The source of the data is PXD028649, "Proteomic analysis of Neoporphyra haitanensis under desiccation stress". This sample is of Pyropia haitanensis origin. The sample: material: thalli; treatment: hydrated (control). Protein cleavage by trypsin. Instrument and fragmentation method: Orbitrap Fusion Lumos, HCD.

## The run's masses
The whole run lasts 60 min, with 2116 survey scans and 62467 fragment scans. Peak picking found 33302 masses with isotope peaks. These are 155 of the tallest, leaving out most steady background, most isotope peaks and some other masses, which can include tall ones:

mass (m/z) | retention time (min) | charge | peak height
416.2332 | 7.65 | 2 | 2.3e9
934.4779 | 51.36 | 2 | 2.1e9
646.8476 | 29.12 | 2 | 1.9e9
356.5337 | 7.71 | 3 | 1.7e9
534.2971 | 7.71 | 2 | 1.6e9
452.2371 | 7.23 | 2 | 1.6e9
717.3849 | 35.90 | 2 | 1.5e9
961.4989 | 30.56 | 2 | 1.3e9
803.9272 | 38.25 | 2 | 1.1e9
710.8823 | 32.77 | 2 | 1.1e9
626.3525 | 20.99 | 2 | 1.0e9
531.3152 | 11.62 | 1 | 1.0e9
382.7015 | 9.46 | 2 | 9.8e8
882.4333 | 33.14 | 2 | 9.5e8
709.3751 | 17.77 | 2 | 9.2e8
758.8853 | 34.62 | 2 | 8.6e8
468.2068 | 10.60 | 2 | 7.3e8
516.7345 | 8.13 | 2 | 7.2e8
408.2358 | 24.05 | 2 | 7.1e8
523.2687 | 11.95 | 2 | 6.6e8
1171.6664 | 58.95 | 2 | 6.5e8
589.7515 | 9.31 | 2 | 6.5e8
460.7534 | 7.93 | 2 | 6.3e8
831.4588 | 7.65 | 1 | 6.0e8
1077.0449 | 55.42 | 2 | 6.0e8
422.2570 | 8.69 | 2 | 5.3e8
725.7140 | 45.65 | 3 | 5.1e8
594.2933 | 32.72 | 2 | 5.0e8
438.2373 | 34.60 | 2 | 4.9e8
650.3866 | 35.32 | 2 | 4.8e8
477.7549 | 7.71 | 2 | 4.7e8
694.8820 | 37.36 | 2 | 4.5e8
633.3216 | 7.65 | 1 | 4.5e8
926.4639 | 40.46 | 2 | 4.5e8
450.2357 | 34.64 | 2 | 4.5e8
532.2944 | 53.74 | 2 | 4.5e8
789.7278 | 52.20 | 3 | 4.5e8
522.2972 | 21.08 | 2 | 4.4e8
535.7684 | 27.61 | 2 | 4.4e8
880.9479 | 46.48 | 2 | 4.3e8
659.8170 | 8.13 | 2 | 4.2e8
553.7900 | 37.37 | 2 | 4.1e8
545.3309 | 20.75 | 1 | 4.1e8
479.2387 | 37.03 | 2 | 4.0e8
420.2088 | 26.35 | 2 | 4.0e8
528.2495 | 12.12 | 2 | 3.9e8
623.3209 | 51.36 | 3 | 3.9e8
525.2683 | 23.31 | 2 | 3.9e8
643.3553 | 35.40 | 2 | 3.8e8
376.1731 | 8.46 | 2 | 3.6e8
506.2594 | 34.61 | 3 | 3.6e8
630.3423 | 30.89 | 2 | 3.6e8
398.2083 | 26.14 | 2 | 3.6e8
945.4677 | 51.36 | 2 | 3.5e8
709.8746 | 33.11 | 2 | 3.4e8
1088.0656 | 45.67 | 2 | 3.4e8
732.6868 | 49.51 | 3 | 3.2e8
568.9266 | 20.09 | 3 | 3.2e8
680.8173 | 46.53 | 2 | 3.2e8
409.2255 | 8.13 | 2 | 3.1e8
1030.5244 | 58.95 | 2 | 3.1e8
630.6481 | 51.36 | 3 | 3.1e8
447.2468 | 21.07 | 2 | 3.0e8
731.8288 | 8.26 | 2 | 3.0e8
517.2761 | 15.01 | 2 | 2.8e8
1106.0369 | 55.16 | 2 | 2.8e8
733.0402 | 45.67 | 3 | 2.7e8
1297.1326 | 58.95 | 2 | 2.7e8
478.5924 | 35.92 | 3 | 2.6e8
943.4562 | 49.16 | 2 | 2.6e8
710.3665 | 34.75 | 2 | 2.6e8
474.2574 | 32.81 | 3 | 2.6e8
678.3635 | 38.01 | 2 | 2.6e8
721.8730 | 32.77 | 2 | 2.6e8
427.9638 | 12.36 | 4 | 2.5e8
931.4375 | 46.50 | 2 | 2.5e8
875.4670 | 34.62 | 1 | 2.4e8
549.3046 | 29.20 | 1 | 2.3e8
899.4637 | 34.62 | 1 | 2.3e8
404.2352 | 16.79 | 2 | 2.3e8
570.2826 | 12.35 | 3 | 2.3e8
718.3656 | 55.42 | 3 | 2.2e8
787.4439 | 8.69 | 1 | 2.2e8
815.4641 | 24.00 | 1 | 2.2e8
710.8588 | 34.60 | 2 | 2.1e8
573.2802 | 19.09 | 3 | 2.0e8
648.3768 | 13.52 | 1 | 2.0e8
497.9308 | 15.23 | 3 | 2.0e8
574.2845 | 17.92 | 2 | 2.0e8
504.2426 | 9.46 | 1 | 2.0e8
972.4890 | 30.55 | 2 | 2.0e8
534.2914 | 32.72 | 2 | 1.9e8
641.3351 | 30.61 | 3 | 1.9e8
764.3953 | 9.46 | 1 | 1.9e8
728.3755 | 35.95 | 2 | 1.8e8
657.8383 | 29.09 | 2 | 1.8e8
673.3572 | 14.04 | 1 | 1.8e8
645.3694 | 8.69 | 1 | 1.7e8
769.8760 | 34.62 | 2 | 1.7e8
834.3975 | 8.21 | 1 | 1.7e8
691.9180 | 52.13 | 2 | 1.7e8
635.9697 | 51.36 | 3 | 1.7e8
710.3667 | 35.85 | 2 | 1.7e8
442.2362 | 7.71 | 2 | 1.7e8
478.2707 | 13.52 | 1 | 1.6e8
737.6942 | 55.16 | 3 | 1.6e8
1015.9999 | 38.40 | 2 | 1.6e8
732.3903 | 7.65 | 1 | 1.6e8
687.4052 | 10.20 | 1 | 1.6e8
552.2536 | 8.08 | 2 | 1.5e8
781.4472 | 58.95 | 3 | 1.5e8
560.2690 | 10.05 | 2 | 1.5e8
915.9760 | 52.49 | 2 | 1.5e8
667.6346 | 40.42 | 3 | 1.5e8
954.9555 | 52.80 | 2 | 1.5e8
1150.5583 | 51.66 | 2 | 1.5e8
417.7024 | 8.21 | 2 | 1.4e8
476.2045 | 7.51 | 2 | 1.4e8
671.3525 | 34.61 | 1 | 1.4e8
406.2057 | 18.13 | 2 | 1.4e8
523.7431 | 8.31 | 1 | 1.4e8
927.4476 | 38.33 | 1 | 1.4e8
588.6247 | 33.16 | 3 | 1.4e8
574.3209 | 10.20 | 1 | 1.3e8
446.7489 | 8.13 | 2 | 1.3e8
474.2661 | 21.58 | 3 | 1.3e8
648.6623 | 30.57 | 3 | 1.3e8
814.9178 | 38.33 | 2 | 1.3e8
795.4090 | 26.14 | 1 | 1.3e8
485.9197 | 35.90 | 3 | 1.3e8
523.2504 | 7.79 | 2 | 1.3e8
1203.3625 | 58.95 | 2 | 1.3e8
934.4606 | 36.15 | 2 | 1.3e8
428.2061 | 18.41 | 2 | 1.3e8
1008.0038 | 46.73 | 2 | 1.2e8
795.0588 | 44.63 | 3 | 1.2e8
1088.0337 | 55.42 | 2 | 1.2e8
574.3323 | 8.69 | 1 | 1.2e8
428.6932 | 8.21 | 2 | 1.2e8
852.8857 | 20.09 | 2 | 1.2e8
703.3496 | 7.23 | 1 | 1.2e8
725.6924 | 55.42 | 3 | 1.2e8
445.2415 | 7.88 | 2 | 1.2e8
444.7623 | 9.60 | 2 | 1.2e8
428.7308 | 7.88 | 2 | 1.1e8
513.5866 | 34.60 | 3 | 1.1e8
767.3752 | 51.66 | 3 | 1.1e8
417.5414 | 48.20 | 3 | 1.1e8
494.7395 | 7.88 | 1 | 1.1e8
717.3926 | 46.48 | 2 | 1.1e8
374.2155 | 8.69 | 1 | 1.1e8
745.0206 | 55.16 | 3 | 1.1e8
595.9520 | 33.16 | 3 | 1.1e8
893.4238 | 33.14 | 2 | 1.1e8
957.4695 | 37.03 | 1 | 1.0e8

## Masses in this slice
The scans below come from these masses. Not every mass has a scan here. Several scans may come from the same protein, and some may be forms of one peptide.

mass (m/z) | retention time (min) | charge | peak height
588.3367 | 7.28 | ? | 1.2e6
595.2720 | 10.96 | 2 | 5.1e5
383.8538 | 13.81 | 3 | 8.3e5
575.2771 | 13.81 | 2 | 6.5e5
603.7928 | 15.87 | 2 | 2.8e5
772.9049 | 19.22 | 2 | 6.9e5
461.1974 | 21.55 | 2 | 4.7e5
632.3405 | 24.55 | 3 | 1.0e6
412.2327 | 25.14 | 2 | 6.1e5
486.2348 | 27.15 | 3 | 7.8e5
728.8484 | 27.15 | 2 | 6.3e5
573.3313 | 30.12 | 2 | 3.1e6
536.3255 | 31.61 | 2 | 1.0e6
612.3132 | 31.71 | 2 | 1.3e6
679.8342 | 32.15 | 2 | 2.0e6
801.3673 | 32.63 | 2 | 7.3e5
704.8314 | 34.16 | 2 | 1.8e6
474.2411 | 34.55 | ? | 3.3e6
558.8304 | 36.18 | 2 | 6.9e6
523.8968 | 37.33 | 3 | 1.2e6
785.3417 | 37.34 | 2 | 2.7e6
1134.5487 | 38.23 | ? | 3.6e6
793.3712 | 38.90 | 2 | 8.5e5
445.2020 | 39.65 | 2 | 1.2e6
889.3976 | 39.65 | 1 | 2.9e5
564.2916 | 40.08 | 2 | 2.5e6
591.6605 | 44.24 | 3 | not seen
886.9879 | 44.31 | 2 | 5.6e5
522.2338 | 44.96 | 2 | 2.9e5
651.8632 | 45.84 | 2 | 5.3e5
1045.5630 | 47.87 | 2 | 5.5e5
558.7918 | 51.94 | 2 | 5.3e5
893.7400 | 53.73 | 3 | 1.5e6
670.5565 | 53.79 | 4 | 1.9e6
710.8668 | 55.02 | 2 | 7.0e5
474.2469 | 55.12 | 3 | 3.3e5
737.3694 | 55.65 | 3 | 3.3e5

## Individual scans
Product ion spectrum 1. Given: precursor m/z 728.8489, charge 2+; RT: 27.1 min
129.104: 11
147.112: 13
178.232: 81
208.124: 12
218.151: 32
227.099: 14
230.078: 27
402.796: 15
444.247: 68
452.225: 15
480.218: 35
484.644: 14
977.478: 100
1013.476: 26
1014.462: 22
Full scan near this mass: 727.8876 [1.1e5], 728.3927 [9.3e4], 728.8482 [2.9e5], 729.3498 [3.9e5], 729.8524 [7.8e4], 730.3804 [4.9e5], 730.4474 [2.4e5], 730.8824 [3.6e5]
Matches:
1) DNIHPSWYPEAK (probable, 90%)
Source protein: Large ribosomal subunit protein bL31c (rpl31, M9PQY6, Pyropia haitanensis)
Explained peaks:
| m/z | ion |
|---|---|
| 129.104 | y1-H2O |
| 147.112 | y1 |
| 218.151 | y2 |
| 230.078 | b2 |
| 444.247 | y4 |
| 452.225 | a4 |
| 480.218 | b4 |
| 977.478 | y8 |

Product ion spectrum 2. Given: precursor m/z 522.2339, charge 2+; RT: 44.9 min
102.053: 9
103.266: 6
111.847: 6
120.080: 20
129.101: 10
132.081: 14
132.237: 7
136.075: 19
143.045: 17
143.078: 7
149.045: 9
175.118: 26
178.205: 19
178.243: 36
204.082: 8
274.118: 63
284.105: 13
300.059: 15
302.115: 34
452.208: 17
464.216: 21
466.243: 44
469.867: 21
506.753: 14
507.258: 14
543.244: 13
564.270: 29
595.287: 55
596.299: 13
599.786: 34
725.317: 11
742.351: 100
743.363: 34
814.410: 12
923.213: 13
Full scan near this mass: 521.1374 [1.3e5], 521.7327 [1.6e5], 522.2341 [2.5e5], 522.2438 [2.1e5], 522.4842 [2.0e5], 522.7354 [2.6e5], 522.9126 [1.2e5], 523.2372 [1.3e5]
Matches:
1) DWFEGSFR (favoured, 80%)
Source protein: Uncharacterized protein (I4F81_002912, A0ACC3BRV4, Pyropia yezoensis), if the peptide is right
Explained peaks:
| m/z | ion |
|---|---|
| 120.080 | imm(F) |
| 175.118 | y1 |
| 274.118 | a2 |
| 284.105 | b2-H2O |
| 302.115 | b2 |
| 466.243 | y4 |
| 595.287 | y5 |
| 742.351 | y6 |

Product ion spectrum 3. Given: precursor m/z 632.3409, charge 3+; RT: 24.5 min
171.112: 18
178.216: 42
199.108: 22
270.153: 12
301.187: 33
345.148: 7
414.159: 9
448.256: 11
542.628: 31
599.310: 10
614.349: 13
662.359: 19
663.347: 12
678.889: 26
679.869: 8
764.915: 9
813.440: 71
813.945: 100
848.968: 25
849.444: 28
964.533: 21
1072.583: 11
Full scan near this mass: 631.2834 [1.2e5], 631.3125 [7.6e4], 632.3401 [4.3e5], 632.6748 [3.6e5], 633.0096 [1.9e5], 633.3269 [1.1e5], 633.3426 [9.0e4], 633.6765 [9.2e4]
Matches:
1) TPAPGDQRPTIVPTGPYK (probable, 90%)
Source protein: Uncharacterized protein (I4F81_001592, A0ACC3BN27, Pyropia yezoensis)
Explained peaks:
| m/z | ion |
|---|---|
| 171.112 | a2 |
| 199.108 | b2 |
| 542.628 | y15^3+ |
| 662.359 | y6 |
| 678.889 | y12^2+ |
| 764.915 | y14^2+ |
| 813.440 | y15^2+ |
| 813.945 | y15^2+ 13C |
| 848.968 | y16^2+ |

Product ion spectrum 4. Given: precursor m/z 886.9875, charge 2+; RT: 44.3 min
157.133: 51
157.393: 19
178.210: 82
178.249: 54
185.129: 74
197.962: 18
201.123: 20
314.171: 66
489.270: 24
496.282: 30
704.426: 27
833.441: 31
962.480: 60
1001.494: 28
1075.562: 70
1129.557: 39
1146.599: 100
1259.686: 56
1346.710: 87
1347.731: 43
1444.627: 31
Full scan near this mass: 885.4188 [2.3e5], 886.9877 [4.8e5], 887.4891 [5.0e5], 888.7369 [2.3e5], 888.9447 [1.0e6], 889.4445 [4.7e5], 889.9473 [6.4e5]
Matches: not identified

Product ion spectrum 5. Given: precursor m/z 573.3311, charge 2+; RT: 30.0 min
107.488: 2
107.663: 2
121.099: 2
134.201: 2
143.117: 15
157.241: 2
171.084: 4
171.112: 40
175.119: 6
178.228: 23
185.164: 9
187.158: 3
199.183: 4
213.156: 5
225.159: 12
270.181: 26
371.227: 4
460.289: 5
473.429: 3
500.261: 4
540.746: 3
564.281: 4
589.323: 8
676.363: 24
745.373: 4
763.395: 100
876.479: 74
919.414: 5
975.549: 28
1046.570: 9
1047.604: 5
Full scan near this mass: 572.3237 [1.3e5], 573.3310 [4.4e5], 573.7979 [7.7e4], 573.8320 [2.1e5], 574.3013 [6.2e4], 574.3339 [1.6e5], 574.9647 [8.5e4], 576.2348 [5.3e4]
Matches:
1) VAVLSSEITAR (secure, 99%)
Source protein: Uncharacterized protein (I4F81_004652, A0ACC3BWK5, Pyropia yezoensis)
Explained peaks:
| m/z | ion |
|---|---|
| 143.117 | a2 |
| 171.112 | b2 |
| 175.119 | y1 |
| 270.181 | b3 |
| 371.227 | AVLS internal |
| 460.289 | y4 |
| 589.323 | y5 |
| 676.363 | y6 |
| 763.395 | y7 |
| 876.479 | y8 |
| 975.549 | y9 |

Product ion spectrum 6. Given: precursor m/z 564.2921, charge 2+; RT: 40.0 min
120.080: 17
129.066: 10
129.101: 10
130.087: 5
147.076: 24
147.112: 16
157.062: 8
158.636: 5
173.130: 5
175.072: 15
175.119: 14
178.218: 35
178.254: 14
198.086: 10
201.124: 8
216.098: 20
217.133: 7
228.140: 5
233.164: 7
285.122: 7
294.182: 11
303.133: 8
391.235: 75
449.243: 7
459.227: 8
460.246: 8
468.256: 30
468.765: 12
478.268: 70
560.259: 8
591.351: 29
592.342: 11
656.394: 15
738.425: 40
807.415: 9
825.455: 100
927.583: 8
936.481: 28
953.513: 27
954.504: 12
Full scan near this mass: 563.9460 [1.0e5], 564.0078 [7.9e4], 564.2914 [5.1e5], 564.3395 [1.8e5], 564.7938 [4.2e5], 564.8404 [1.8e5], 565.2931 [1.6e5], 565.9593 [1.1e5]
Matches:
1) SSQSFLSPFK (secure, 99%)
Source protein: Uncharacterized protein (I4F81_004652, A0ACC3BWK5, Pyropia yezoensis)
Explained peaks:
| m/z | ion |
|---|---|
| 120.080 | imm(F) |
| 129.101 | y1-H2O |
| 130.087 | y1-NH3 |
| 147.076 | a2 |
| 147.112 | y1 |
| 157.062 | b2-H2O |
| 173.130 | LS-CO internal |
| 175.072 | b2 |
| 198.086 | SQ-H2O internal |
| 201.124 | LS internal |
| 216.098 | SQ internal |
| 285.122 | b3-H2O |
| 294.182 | y2 |
| 303.133 | b3 |
| 391.235 | y3 |
| 468.256 | y8-H2O^2+ |
| 478.268 | y4 |
| 591.351 | y5 |
| 738.425 | y6 |
| 825.455 | y7 |
| 936.481 | y8-NH3 |
| 953.513 | y8 |

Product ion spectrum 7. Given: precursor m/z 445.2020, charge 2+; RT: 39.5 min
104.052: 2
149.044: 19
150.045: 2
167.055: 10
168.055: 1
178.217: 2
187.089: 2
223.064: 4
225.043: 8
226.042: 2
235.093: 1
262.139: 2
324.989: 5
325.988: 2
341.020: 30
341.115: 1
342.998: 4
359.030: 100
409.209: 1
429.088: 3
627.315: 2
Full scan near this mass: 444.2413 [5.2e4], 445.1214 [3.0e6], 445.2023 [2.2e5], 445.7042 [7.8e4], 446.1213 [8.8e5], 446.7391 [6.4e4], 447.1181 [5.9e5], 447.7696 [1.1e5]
Matches:
1) MMAFFDK (probable, 90%)
Source protein: Uncharacterized protein (I4F81_003947, A0ACC3BUX5, Pyropia yezoensis)
Explained peaks:
| m/z | ion |
|---|---|
| 104.052 | imm(M) |
| 235.093 | a2 |
| 262.139 | y2 |
| 409.209 | y3 |
| 627.315 | y5 |

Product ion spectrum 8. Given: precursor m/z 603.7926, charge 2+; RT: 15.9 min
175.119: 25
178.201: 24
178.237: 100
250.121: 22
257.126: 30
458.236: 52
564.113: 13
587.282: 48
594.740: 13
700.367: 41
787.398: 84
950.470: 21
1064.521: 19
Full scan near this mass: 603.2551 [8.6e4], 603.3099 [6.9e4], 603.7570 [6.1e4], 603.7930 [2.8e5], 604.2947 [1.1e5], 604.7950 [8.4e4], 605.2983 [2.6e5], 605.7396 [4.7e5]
Matches:
1) AANYSIEPADR (secure, 99%)
Source protein: Uncharacterized protein (I4F81_002912, A0ACC3BRV4, Pyropia yezoensis)
Explained peaks:
| m/z | ion |
|---|---|
| 175.119 | y1 |
| 257.126 | b3 |
| 458.236 | y4 |
| 587.282 | y5 |
| 700.367 | y6 |
| 787.398 | y7 |
| 950.470 | y8 |
| 1064.521 | y9 |

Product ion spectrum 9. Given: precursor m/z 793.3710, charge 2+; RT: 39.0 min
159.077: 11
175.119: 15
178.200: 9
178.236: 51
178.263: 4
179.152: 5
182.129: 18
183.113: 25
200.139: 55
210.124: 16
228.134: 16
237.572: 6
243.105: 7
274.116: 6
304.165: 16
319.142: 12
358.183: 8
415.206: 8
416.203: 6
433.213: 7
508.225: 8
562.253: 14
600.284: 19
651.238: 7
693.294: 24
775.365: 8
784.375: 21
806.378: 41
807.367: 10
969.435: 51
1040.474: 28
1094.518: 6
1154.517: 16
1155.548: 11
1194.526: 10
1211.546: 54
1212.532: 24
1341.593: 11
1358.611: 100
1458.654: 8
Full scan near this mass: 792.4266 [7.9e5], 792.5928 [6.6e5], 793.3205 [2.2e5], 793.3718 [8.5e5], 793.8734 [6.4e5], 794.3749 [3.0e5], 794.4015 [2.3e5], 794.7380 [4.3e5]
Matches:
1) QVFGNAYIMEEER (uncertain, 50%)
2) QVFGNAYLMEEER (uncertain, 50%)
Mass alone cannot separate the I and L versions.
Source protein: Uncharacterized protein (I4F81_004652, A0ACC3BWK5, Pyropia yezoensis)
Explained peaks, taking the likeliest candidate:
| m/z | ion |
|---|---|
| 175.119 | y1 |
| 200.139 | a2 |
| 210.124 | b2-H2O |
| 228.134 | b2 |
| 304.165 | y2 |
| 319.142 | FGN internal |
| 358.183 | b3-NH3 |
| 562.253 | y4 |
| 600.284 | b6-NH3 |
| 693.294 | y5 |
| 784.375 | p-H2O^2+ |
| 806.378 | y6 |
| 969.435 | y7 |
| 1040.474 | y8 |
| 1154.517 | y9 |
| 1194.526 | y10-NH3 |
| 1211.546 | y10 |
| 1341.593 | y11-NH3 |
| 1358.611 | y11 |

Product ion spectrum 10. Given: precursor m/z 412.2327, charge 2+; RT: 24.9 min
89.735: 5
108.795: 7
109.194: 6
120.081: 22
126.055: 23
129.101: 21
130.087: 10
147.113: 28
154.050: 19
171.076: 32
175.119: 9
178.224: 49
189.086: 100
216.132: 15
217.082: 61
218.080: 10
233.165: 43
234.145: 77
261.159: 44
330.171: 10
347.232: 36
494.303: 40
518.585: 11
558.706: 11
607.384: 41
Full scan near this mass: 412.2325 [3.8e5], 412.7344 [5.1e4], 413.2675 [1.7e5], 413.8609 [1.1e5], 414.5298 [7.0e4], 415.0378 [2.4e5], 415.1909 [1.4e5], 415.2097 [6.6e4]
Matches:
1) SELFISK (secure, 99%)
Source protein: Large ribosomal subunit protein uL22c (rpl22, M9PRS9, Pyropia haitanensis)
Explained peaks:
| m/z | ion |
|---|---|
| 120.081 | imm(F) |
| 129.101 | y1-H2O |
| 130.087 | y1-NH3 |
| 147.113 | y1 |
| 189.086 | a2 |
| 216.132 | y2-H2O |
| 217.082 | b2 |
| 233.165 | LF-CO internal |
| 234.145 | y2 |
| 261.159 | LF internal |
| 330.171 | b3 |
| 347.232 | y3 |
| 494.303 | y4 |
| 607.384 | y5 |

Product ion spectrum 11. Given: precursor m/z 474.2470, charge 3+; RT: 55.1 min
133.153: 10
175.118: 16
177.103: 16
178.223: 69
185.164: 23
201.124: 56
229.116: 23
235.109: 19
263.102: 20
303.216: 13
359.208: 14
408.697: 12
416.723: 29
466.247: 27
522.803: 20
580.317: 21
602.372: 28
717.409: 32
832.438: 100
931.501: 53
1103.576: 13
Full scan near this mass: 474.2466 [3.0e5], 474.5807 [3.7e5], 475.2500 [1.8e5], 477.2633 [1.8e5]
Matches:
1) GGFDLVDDWLKR (secure, 99%)
Source protein: Photosystem II D2 protein (psbD, Q1XDD0, Pyropia yezoensis)
Explained peaks:
| m/z | ion |
|---|---|
| 175.118 | y1 |
| 235.109 | FD-CO internal |
| 263.102 | FD internal |
| 303.216 | y2 |
| 359.208 | y5^2+ |
| 416.723 | y6^2+ |
| 466.247 | y7^2+ |
| 522.803 | y8^2+ |
| 580.317 | y9^2+ |
| 602.372 | y4 |
| 717.409 | y5 |
| 832.438 | y6 |
| 931.501 | y7 |

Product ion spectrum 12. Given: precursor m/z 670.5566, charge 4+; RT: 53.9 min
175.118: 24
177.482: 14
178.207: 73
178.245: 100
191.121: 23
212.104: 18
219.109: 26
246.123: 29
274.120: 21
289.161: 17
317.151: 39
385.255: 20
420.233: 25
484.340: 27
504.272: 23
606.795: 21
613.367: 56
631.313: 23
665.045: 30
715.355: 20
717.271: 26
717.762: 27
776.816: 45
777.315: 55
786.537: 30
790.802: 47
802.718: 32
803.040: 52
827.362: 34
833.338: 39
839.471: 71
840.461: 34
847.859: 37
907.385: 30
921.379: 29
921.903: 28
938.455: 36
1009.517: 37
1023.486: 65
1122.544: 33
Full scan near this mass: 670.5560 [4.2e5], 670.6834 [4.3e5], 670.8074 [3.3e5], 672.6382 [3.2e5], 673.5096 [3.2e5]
Matches:
1) SWMAAQDQPHENFIFPEEVLPR with a potassium ion in place of a proton (+37.956 Da) (unlocalised) (uncertain, 40%)
Source protein: Photosystem II D2 protein (psbD, Q1XDD0, Pyropia yezoensis), if the peptide is right
Explained peaks:
| m/z | ion |
|---|---|
| 175.118 | y1 |
| 246.123 | a2 |
| 274.120 | b2 |
| 385.255 | y3 |
| 420.233 | y7^2+ |
| 613.367 | y5 |
| 717.271 | b12^2+ |
| 790.802 | b13^2+ |
| 802.718 | y20^3+ |
| 839.471 | y7 |

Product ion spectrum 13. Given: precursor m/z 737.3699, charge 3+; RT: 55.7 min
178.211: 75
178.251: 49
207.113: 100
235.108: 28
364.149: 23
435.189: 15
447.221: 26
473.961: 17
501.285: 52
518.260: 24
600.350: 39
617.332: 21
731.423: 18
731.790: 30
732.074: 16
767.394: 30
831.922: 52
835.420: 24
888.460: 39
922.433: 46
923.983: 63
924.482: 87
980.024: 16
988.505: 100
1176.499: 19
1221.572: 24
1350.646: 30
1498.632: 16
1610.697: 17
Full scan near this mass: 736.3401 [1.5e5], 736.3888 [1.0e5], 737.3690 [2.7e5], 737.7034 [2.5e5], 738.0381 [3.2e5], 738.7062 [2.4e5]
Matches:
1) SFEALESWRDEFLVSAAPR (probable, 90%)
Source protein: Uncharacterized protein (I4F81_008233, A0ACC3C7D3, Pyropia yezoensis)
Explained peaks:
| m/z | ion |
|---|---|
| 207.113 | a2 |
| 235.108 | b2 |
| 364.149 | b3 |
| 435.189 | b4 |
| 501.285 | y5 |
| 600.350 | y6 |
| 767.394 | y13^2+ |
| 831.922 | y14^2+ |
| 888.460 | y15^2+ |
| 923.983 | y16^2+ |
| 924.482 | y16^2+ 13C |
| 988.505 | y17^2+ |
| 1221.572 | b10 |
Likely interfering peptide: GEFLSNTQLDALSSMVAEGNK/3 at m/z 737.69, with y4 447.221, y5 518.260, y6 617.332, y9 922.433

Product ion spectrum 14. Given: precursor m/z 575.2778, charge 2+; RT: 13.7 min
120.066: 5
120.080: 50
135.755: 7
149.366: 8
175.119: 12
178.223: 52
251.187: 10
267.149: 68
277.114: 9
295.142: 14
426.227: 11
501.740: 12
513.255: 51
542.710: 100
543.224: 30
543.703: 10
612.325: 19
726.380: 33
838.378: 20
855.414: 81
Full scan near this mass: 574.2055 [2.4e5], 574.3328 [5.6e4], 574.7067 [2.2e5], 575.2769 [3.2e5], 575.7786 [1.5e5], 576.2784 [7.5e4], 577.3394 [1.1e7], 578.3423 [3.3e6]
Matches:
1) FFENVSHNR (secure, 99%)
Source protein: Uncharacterized protein (I4F81_004652, A0ACC3BWK5, Pyropia yezoensis)
Explained peaks:
| m/z | ion |
|---|---|
| 120.080 | imm(F) |
| 175.119 | y1 |
| 267.149 | a2 |
| 295.142 | b2 |
| 426.227 | y3 |
| 501.740 | y8^2+ |
| 513.255 | y4 |
| 612.325 | y5 |
| 838.378 | y7-NH3 |
| 855.414 | y7 |

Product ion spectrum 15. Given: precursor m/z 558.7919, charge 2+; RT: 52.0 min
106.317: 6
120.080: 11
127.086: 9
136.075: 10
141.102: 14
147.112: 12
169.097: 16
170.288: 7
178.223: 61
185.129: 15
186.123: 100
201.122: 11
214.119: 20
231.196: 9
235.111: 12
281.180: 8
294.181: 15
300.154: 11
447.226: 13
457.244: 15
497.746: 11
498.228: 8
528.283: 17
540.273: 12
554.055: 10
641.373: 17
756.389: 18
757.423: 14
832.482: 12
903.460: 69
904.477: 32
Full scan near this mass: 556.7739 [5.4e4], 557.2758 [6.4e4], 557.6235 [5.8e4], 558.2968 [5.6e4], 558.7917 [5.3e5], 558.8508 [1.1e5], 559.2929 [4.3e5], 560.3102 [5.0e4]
Matches:
1) NVFDIAYFK (secure, 99%)
Source protein: Uncharacterized protein (I4F81_001592, A0ACC3BN27, Pyropia yezoensis)
Explained peaks:
| m/z | ion |
|---|---|
| 120.080 | imm(F) |
| 136.075 | imm(Y) |
| 147.112 | y1 |
| 185.129 | IA internal |
| 186.123 | a2 |
| 214.119 | b2 |
| 294.181 | y2 |
| 300.154 | DIA internal |
| 447.226 | FDIA internal |
| 457.244 | y3 |
| 528.283 | y4 |
| 641.373 | y5 |
| 756.389 | y6 |
| 903.460 | y7 |

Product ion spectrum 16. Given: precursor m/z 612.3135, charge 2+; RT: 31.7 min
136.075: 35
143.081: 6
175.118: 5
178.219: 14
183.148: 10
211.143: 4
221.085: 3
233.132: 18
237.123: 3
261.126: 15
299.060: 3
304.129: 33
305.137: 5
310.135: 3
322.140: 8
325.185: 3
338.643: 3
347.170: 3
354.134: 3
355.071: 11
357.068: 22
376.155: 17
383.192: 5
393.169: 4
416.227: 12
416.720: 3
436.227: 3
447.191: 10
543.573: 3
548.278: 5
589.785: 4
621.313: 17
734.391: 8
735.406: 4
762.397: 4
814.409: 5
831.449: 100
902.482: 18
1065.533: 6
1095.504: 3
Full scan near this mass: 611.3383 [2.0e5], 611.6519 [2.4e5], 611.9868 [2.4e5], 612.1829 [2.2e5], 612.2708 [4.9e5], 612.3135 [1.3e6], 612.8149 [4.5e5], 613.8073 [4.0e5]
Matches:
1) GTYAPINAFNR (secure, 99%)
Source protein: Uncharacterized protein (I4F81_004652, A0ACC3BWK5, Pyropia yezoensis)
Explained peaks:
| m/z | ion |
|---|---|
| 136.075 | imm(Y) |
| 175.118 | y1 |
| 183.148 | PI-CO internal |
| 211.143 | PI internal |
| 304.129 | b3-H2O |
| 322.140 | b3 |
| 325.185 | PIN internal |
| 393.169 | b4 |
| 416.227 | y7^2+ |
| 436.227 | y3 |
| 621.313 | y5 |
| 734.391 | y6 |
| 814.409 | y7-NH3 |
| 831.449 | y7 |
| 902.482 | y8 |
| 1065.533 | y9 |

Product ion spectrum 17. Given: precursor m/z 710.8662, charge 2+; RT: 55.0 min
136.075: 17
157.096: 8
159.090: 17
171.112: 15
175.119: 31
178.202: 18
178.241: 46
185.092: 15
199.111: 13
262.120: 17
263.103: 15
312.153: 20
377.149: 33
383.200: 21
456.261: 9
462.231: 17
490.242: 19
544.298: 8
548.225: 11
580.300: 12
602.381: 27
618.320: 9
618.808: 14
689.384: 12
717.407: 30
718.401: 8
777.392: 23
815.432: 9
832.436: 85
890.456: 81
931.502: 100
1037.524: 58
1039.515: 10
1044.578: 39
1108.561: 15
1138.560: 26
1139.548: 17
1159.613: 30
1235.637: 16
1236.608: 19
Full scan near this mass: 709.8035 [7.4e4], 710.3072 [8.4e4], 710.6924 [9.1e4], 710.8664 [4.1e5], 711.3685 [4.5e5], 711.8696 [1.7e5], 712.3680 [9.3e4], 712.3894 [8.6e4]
Same neutral mass as scan 11, at another charge and at about the same time. Shared peaks include that scan's y1, y4, y5, y6 and y7.
Matches:
1) GGFDLVDDWLKR (secure, 99%)
Source protein: Photosystem II D2 protein (psbD, Q1XDD0, Pyropia yezoensis)
Explained peaks:
| m/z | ion |
|---|---|
| 159.090 | imm(W) |
| 175.119 | y1 |
| 262.120 | b3 |
| 263.103 | FD internal |
| 377.149 | b4 |
| 580.300 | y9^2+ |
| 602.381 | y4 |
| 717.407 | y5 |
| 832.436 | y6 |
| 931.502 | y7 |
| 1044.578 | y8 |
| 1159.613 | y9 |

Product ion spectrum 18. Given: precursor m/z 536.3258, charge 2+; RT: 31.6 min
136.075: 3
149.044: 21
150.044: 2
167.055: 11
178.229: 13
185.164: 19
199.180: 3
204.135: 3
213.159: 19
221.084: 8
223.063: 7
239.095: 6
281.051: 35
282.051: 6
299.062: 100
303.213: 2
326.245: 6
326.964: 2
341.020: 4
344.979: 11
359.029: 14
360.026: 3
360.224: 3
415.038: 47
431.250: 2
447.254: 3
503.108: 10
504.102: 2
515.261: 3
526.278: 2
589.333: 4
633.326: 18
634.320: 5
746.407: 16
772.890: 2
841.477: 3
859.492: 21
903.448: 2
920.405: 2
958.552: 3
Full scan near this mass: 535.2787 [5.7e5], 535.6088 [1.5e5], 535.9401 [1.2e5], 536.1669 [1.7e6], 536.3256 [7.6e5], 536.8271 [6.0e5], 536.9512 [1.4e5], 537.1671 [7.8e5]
Matches:
1) IVILGESGVGK (secure, 99%)
Source protein: Uncharacterized protein (I4F81_008233, A0ACC3C7D3, Pyropia yezoensis)
Explained peaks:
| m/z | ion |
|---|---|
| 185.164 | a2 |
| 204.135 | y2 |
| 213.159 | b2 |
| 326.245 | b3 |
| 360.224 | y4 |
| 447.254 | y5 |
| 633.326 | y7 |
| 746.407 | y8 |
| 841.477 | y9-H2O |
| 859.492 | y9 |
| 958.552 | y10 |

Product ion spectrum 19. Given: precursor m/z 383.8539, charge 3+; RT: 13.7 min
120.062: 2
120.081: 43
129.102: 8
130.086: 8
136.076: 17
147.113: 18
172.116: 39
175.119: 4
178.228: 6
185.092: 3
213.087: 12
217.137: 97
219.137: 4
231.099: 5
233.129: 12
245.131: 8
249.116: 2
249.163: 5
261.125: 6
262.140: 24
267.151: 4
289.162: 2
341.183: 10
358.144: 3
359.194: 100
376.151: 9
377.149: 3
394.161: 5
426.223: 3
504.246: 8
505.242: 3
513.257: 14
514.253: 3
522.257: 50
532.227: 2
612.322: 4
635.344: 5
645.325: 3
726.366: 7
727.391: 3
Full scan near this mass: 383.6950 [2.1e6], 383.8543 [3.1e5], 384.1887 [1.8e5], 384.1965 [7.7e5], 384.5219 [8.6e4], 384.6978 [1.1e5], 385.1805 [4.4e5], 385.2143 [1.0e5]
The same neutral mass as scan 14, at another charge and at about the same time. Recurring here: that scan's y1, y3, y4 and y5.
Matches:
1) FFENVSHNR (probable, 90%)
Source protein: Uncharacterized protein (I4F81_004652, A0ACC3BWK5, Pyropia yezoensis)
Explained peaks:
| m/z | ion |
|---|---|
| 120.081 | imm(F) |
| 175.119 | y1 |
| 267.151 | a2 |
| 289.162 | y2 |
| 426.223 | y3 |
| 513.257 | y4 |
| 612.322 | y5 |
| 726.366 | y6 |

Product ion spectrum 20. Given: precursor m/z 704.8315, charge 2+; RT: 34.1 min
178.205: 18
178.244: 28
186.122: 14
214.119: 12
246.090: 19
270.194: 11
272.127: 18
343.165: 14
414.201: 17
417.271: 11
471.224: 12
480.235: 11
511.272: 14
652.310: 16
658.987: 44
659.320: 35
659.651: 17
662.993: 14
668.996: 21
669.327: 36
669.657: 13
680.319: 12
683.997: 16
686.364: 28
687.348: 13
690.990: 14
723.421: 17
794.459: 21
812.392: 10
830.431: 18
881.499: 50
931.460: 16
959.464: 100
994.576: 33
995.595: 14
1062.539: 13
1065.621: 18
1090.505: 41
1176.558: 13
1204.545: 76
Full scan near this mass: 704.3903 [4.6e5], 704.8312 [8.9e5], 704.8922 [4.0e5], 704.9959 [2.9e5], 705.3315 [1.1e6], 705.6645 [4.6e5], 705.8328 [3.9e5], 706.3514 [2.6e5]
Matches:
1) LRFPGDGSEMNVS (secure, 99%)
Source protein: Uncharacterized protein (I4F81_004652, A0ACC3BWK5, Pyropia yezoensis)
Explained peaks:
| m/z | ion |
|---|---|
| 270.194 | b2 |
| 480.235 | b9^2+ |
| 652.310 | b12^2+ |
| 686.364 | b6 |
| 959.464 | b9 |
| 1090.505 | b10 |
| 1176.558 | a11 |
| 1204.545 | b11 |
Likely interfering peptide: AAEAALSALVHQAR/2 at m/z 704.39, with b3 272.127, b4 343.165, b5 414.201, y8 881.499, y10 1065.621

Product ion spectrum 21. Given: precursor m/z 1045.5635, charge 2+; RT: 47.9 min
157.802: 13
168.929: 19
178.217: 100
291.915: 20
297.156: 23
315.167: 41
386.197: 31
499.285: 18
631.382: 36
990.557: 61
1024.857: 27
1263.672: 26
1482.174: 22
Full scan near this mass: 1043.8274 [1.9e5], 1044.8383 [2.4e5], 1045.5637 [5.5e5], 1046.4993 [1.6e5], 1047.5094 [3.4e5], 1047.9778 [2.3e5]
Matches:
1) ISNLALQSGTDPYVSVALGGK (probable, 90%)
Source protein: Uncharacterized protein (I4F81_002234, A0ACC3BPH6, Pyropia yezoensis)
Explained peaks:
| m/z | ion |
|---|---|
| 297.156 | b3-H2O |
| 315.167 | b3 |
| 499.285 | b5 |
| 631.382 | y7 |
| 990.557 | y10 |
| 1263.672 | y13 |

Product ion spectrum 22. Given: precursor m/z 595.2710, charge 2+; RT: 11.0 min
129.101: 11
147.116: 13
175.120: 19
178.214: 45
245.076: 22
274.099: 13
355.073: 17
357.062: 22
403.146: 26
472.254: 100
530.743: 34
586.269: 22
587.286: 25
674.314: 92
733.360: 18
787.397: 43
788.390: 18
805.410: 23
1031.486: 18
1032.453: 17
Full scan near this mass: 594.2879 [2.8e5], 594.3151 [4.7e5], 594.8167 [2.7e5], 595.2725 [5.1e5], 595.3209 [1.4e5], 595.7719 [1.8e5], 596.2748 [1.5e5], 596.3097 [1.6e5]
Matches:
1) ASDEISDPEAR (secure, 99%)
Source protein: Uncharacterized protein (I4F81_012833, A0ACC3CK24, Pyropia yezoensis)
Explained peaks:
| m/z | ion |
|---|---|
| 175.120 | y1 |
| 245.076 | DE internal |
| 403.146 | b4 |
| 472.254 | y4 |
| 586.269 | p-H2O^2+ |
| 587.286 | y5 |
| 674.314 | y6 |
| 787.397 | y7 |

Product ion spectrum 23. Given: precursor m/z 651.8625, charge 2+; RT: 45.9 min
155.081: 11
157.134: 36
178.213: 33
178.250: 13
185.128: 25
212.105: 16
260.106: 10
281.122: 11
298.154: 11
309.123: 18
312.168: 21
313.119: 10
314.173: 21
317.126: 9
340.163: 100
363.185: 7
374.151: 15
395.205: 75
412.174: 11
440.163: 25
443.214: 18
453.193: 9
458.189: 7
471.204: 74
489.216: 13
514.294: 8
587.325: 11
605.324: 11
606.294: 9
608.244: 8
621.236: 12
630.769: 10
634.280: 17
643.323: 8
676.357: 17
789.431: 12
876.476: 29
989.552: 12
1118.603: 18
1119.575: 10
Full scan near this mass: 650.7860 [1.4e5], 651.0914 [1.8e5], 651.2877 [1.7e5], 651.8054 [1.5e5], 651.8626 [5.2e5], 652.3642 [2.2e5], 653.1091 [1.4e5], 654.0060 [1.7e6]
Matches: no confident match

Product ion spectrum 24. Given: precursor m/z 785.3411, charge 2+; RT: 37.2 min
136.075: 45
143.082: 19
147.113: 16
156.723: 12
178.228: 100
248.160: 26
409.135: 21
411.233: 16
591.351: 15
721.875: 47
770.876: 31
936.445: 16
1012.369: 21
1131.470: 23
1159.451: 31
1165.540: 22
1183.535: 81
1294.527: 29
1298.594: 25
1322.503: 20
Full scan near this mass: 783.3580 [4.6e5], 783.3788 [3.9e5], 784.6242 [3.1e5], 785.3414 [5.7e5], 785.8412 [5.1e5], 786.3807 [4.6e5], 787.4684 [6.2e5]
Matches:
1) AAEDPEFETFYTK and a sodium ion in place of a proton (+21.982 Da), position not fixed by the fragments (probable, 90%)
Source protein: Photosystem II D2 protein (psbD, Q1XDD0, Pyropia yezoensis)
Explained peaks:
| m/z | ion |
|---|---|
| 136.075 | imm(Y) |
| 143.082 | b2 |
| 147.113 | y1 |
| 248.160 | y2 |
| 1012.369 | b9 |
| 1159.451 | b10 |
| 1165.540 | y9-H2O |
| 1183.535 | y9 |
| 1294.527 | a11 |
| 1322.503 | b11 |

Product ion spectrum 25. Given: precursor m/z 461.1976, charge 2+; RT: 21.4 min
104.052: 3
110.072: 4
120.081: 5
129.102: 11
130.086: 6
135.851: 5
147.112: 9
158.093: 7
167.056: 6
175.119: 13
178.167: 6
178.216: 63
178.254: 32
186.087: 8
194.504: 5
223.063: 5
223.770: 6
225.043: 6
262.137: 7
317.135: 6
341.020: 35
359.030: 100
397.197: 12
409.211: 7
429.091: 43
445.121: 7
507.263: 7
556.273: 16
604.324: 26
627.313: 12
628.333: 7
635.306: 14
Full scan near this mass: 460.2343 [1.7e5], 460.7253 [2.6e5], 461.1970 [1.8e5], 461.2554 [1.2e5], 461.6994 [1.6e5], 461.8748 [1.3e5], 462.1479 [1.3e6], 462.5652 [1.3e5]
Against scan 7, this peptide measures about 31.99 Da heavier. Recurring here: that scan's y2, y3 and y5.
Matches:
1) M[Oxidation]M[Oxidation]AFFDK (probable, 90%)
Source protein: Uncharacterized protein (I4F81_003947, A0ACC3BUX5, Pyropia yezoensis)
Explained peaks:
| m/z | ion |
|---|---|
| 104.052 | imm(M) |
| 120.081 | imm(F) |
| 129.102 | y1-H2O |
| 130.086 | y1-NH3 |
| 147.112 | y1 |
| 262.137 | y2 |
| 409.211 | y3 |
| 556.273 | y4 |
| 627.313 | y5 |

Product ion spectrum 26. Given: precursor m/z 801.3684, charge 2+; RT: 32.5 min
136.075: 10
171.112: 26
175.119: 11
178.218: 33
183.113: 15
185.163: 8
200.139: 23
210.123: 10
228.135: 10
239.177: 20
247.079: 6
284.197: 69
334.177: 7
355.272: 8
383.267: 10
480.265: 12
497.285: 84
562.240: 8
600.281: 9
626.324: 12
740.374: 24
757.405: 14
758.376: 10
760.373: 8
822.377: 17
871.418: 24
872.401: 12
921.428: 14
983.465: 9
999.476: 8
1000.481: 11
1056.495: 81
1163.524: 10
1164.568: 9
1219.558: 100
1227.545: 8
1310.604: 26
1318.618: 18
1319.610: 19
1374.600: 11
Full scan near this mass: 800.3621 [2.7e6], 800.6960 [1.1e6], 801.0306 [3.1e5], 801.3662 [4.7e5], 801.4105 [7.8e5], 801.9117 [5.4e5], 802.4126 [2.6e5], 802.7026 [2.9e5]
Matches:
1) QVFGNAYIM[Oxidation]EEER (uncertain, 45%)
2) QVFGNAYLM[Oxidation]EEER (uncertain, 45%)
Mass alone cannot separate the I and L versions.
Source protein: Uncharacterized protein (I4F81_004652, A0ACC3BWK5, Pyropia yezoensis)
Explained peaks, taking the likeliest candidate:
| m/z | ion |
|---|---|
| 136.075 | imm(Y) |
| 175.119 | y1 |
| 200.139 | a2 |
| 210.123 | b2-H2O |
| 228.135 | b2 |
| 562.240 | y4 |
| 600.281 | b6-NH3 |
| 822.377 | y6 |
| 921.428 | y7-CH4SO |
| 1227.545 | y10 |
| 1310.604 | y11-CH4SO |
| 1374.600 | y11 |

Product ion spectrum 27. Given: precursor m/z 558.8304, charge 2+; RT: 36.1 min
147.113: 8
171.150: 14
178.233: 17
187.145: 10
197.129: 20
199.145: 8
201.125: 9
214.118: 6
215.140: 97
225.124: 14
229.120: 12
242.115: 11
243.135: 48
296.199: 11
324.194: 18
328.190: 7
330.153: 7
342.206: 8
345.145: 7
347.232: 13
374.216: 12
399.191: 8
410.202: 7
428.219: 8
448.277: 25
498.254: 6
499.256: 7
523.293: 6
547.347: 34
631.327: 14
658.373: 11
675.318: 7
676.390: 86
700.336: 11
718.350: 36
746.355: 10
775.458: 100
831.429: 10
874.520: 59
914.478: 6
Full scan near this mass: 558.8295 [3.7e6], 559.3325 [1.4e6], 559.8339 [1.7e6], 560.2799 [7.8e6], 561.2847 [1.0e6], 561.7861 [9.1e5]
Matches:
1) ELVVEVTSIK (secure, 99%)
Source protein: Uncharacterized protein (I4F81_005324, A0ACC3BXW7, Pyropia yezoensis)
Explained peaks:
| m/z | ion |
|---|---|
| 147.113 | y1 |
| 171.150 | VV-CO internal |
| 199.145 | VV internal |
| 201.125 | VT internal |
| 215.140 | a2 |
| 225.124 | b2-H2O |
| 229.120 | VE internal |
| 243.135 | b2 |
| 324.194 | b3-H2O |
| 328.190 | VVE internal |
| 342.206 | b3 |
| 347.232 | y3 |
| 448.277 | y4 |
| 547.347 | y5 |
| 658.373 | y6-H2O |
| 676.390 | y6 |
| 775.458 | y7 |
| 874.520 | y8 |

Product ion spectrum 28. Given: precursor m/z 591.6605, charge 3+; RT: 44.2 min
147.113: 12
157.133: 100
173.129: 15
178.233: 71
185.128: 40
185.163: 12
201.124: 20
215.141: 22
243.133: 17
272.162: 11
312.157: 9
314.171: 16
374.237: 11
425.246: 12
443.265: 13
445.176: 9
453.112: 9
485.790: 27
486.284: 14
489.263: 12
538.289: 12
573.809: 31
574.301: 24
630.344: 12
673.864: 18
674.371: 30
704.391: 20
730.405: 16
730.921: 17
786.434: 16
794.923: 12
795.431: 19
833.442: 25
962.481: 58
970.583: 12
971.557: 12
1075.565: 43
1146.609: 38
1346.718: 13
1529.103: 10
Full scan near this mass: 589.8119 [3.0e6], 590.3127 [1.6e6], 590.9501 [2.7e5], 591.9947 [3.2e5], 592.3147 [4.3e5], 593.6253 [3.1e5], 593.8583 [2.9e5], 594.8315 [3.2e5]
Matches: not identified

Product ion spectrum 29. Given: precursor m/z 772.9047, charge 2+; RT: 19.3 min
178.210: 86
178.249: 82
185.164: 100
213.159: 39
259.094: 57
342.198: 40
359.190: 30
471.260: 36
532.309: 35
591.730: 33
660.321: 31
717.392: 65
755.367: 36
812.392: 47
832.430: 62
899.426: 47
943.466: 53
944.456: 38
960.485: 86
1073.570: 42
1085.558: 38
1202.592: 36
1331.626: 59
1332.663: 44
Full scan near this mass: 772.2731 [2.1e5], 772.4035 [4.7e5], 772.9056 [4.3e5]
Matches:
1) IVEEIQDGQGNTIK as its M+1 isotope (secure, 99%)
Source protein: Uncharacterized protein (I4F81_012833, A0ACC3CK24, Pyropia yezoensis)
Explained peaks:
| m/z | ion |
|---|---|
| 185.164 | a2 |
| 213.159 | b2 |
| 259.094 | EE internal |
| 342.198 | b3 |
| 532.309 | y5 |
| 717.392 | y7 |
| 832.430 | y8 |
| 943.466 | y9-NH3 |
| 960.485 | y9 |
| 1073.570 | y10 |
| 1202.592 | y11 |
| 1331.626 | y12 |

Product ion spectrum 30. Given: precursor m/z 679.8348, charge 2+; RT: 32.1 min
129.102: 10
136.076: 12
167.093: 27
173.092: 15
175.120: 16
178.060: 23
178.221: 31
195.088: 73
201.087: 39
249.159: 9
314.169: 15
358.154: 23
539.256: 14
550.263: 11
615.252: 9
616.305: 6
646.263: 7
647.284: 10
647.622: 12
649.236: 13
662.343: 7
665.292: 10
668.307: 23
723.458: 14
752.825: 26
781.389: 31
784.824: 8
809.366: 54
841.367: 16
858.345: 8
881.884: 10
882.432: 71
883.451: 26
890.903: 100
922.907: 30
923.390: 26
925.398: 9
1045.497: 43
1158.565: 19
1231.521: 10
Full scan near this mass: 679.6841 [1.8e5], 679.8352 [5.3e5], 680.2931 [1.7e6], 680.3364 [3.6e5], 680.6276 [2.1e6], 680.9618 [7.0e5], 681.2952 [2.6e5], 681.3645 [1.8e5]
Matches:
1) AELYTLESNYR (secure, 99%)
Source protein: Uncharacterized protein (I4F81_004652, A0ACC3BWK5, Pyropia yezoensis)
Explained peaks:
| m/z | ion |
|---|---|
| 136.076 | imm(Y) |
| 173.092 | a2 |
| 175.120 | y1 |
| 201.087 | b2 |
| 314.169 | b3 |
| 539.256 | y4 |
| 668.307 | y5 |
| 781.389 | y6 |
| 882.432 | y7 |
| 1045.497 | y8 |
| 1158.565 | y9 |

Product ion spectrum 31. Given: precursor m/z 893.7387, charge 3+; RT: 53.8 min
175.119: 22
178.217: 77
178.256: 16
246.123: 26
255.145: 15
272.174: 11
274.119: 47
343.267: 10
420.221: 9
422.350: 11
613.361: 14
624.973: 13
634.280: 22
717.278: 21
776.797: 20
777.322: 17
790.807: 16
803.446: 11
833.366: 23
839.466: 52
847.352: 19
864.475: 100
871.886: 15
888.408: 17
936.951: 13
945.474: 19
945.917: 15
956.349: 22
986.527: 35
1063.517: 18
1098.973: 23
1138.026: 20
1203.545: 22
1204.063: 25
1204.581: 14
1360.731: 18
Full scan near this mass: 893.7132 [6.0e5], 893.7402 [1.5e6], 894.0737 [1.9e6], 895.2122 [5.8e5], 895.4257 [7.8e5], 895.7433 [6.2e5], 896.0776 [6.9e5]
Matches:
1) SWMAAQDQPHENFIFPEEVLPR with a calcium ion in place of two protons (+37.947 Da); the site is not settled (uncertain, 40%)
Source protein: Photosystem II D2 protein (psbD, Q1XDD0, Pyropia yezoensis), if the peptide is right
Explained peaks:
| m/z | ion |
|---|---|
| 175.119 | y1 |
| 246.123 | a2 |
| 255.145 | y2-NH3 |
| 272.174 | y2 |
| 274.119 | b2 |
| 613.361 | y5 |
| 717.278 | b12^2+ |
| 790.807 | b13^2+ |
| 839.466 | y7 |
| 847.352 | b14^2+ |
| 986.527 | y8 |
| 1138.026 | y19^2+ |
| 1203.545 | y20^2+ |
| 1360.731 | y11 |

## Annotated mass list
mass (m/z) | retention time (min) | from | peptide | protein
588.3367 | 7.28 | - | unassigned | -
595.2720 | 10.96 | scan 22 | ASDEISDPEAR | Uncharacterized protein (A0ACC3CK24)
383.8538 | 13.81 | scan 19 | FFENVSHNR | Uncharacterized protein (A0ACC3BWK5)
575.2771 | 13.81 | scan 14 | FFENVSHNR | Uncharacterized protein (A0ACC3BWK5)
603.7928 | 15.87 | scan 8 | AANYSIEPADR | Uncharacterized protein (A0ACC3BRV4)
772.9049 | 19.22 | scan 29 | IVEEIQDGQGNTIK as its M+1 isotope | Uncharacterized protein (A0ACC3CK24)
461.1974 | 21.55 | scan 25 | M[Oxidation]M[Oxidation]AFFDK | Uncharacterized protein (A0ACC3BUX5)
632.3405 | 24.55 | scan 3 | TPAPGDQRPTIVPTGPYK | Uncharacterized protein (A0ACC3BN27)
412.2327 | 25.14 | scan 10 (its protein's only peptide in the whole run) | SELFISK | rpl22 (rests on one peptide)
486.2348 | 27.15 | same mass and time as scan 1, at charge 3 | DNIHPSWYPEAK | rpl31
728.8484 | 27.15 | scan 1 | DNIHPSWYPEAK | rpl31
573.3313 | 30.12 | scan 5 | VAVLSSEITAR | Uncharacterized protein (A0ACC3BWK5)
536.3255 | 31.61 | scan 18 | IVILGESGVGK | Uncharacterized protein (A0ACC3C7D3)
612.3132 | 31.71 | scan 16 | GTYAPINAFNR | Uncharacterized protein (A0ACC3BWK5)
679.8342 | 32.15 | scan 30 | AELYTLESNYR | Uncharacterized protein (A0ACC3BWK5)
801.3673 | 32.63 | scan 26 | QVFGNAYIM[Oxidation]EEER (I or L uncertain) | Uncharacterized protein (A0ACC3BWK5)
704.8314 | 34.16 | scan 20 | LRFPGDGSEMNVS | Uncharacterized protein (A0ACC3BWK5)
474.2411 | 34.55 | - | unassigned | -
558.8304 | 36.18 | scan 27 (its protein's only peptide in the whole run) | ELVVEVTSIK | Uncharacterized protein (A0ACC3BXW7) (rests on one peptide)
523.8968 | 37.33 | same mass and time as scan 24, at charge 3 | AAEDPEFETFYTK, carrying a sodium ion in place of a proton (+21.982 Da) at an undetermined site | psbD
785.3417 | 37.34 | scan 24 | AAEDPEFETFYTK with a sodium ion in place of a proton (+21.982 Da) (unlocalised) | psbD
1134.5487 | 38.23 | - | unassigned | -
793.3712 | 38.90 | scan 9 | QVFGNAYIMEEER (I or L uncertain) | Uncharacterized protein (A0ACC3BWK5)
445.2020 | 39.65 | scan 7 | MMAFFDK | Uncharacterized protein (A0ACC3BUX5)
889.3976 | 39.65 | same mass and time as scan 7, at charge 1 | MMAFFDK | Uncharacterized protein (A0ACC3BUX5)
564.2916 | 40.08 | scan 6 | SSQSFLSPFK | Uncharacterized protein (A0ACC3BWK5)
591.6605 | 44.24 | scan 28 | unassigned | -
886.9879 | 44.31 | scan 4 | unassigned | -
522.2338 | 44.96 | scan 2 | DWFEGSFR (uncertain) | Uncharacterized protein (A0ACC3BRV4), if the peptide is right
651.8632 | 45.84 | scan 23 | unassigned | -
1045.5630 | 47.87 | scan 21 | ISNLALQSGTDPYVSVALGGK | Uncharacterized protein (A0ACC3BPH6)
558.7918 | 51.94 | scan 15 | NVFDIAYFK | Uncharacterized protein (A0ACC3BN27)
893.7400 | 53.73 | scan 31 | SWMAAQDQPHENFIFPEEVLPR + a calcium ion in place of two protons (+37.947 Da) (site open) (only a guess) | psbD, if the peptide is right
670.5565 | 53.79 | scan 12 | SWMAAQDQPHENFIFPEEVLPR plus a potassium ion in place of a proton (+37.956 Da), site not determined (only a guess) | psbD, if the peptide is right
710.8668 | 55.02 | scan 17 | GGFDLVDDWLKR | psbD
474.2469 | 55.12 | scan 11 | GGFDLVDDWLKR | psbD
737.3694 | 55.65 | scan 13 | SFEALESWRDEFLVSAAPR | Uncharacterized protein (A0ACC3C7D3)

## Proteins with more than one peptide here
- Scans 3 and 15: 2 peptides of Uncharacterized protein (I4F81_001592, A0ACC3BN27, Pyropia yezoensis). These scans cover residues 103-129 of its 189 residues.
- Scans 5, 6, 9, 14, 16, 19, 20, 26 and 30: 7 peptides of Uncharacterized protein (I4F81_004652, A0ACC3BWK5, Pyropia yezoensis). These scans cover residues 94-117, 140-148, 209-219, 308-317, 395-405 and 522-534 of its 534 residues.
- Scans 11, 17 and 24: 2 peptides of Photosystem II D2 protein (psbD, Q1XDD0, Pyropia yezoensis). These scans cover residues 12-23 and 304-316 of its 351 residues. Scans 12 and 31 may belong here too.
- Scans 13 and 18: 2 peptides of Uncharacterized protein (I4F81_008233, A0ACC3C7D3, Pyropia yezoensis). These scans cover residues 10-20 and 94-112 of its 203 residues.
- Scans 22 and 29: 2 peptides of Uncharacterized protein (I4F81_012833, A0ACC3CK24, Pyropia yezoensis). These scans cover residues 339-349 and 1042-1055 of its 1100 residues.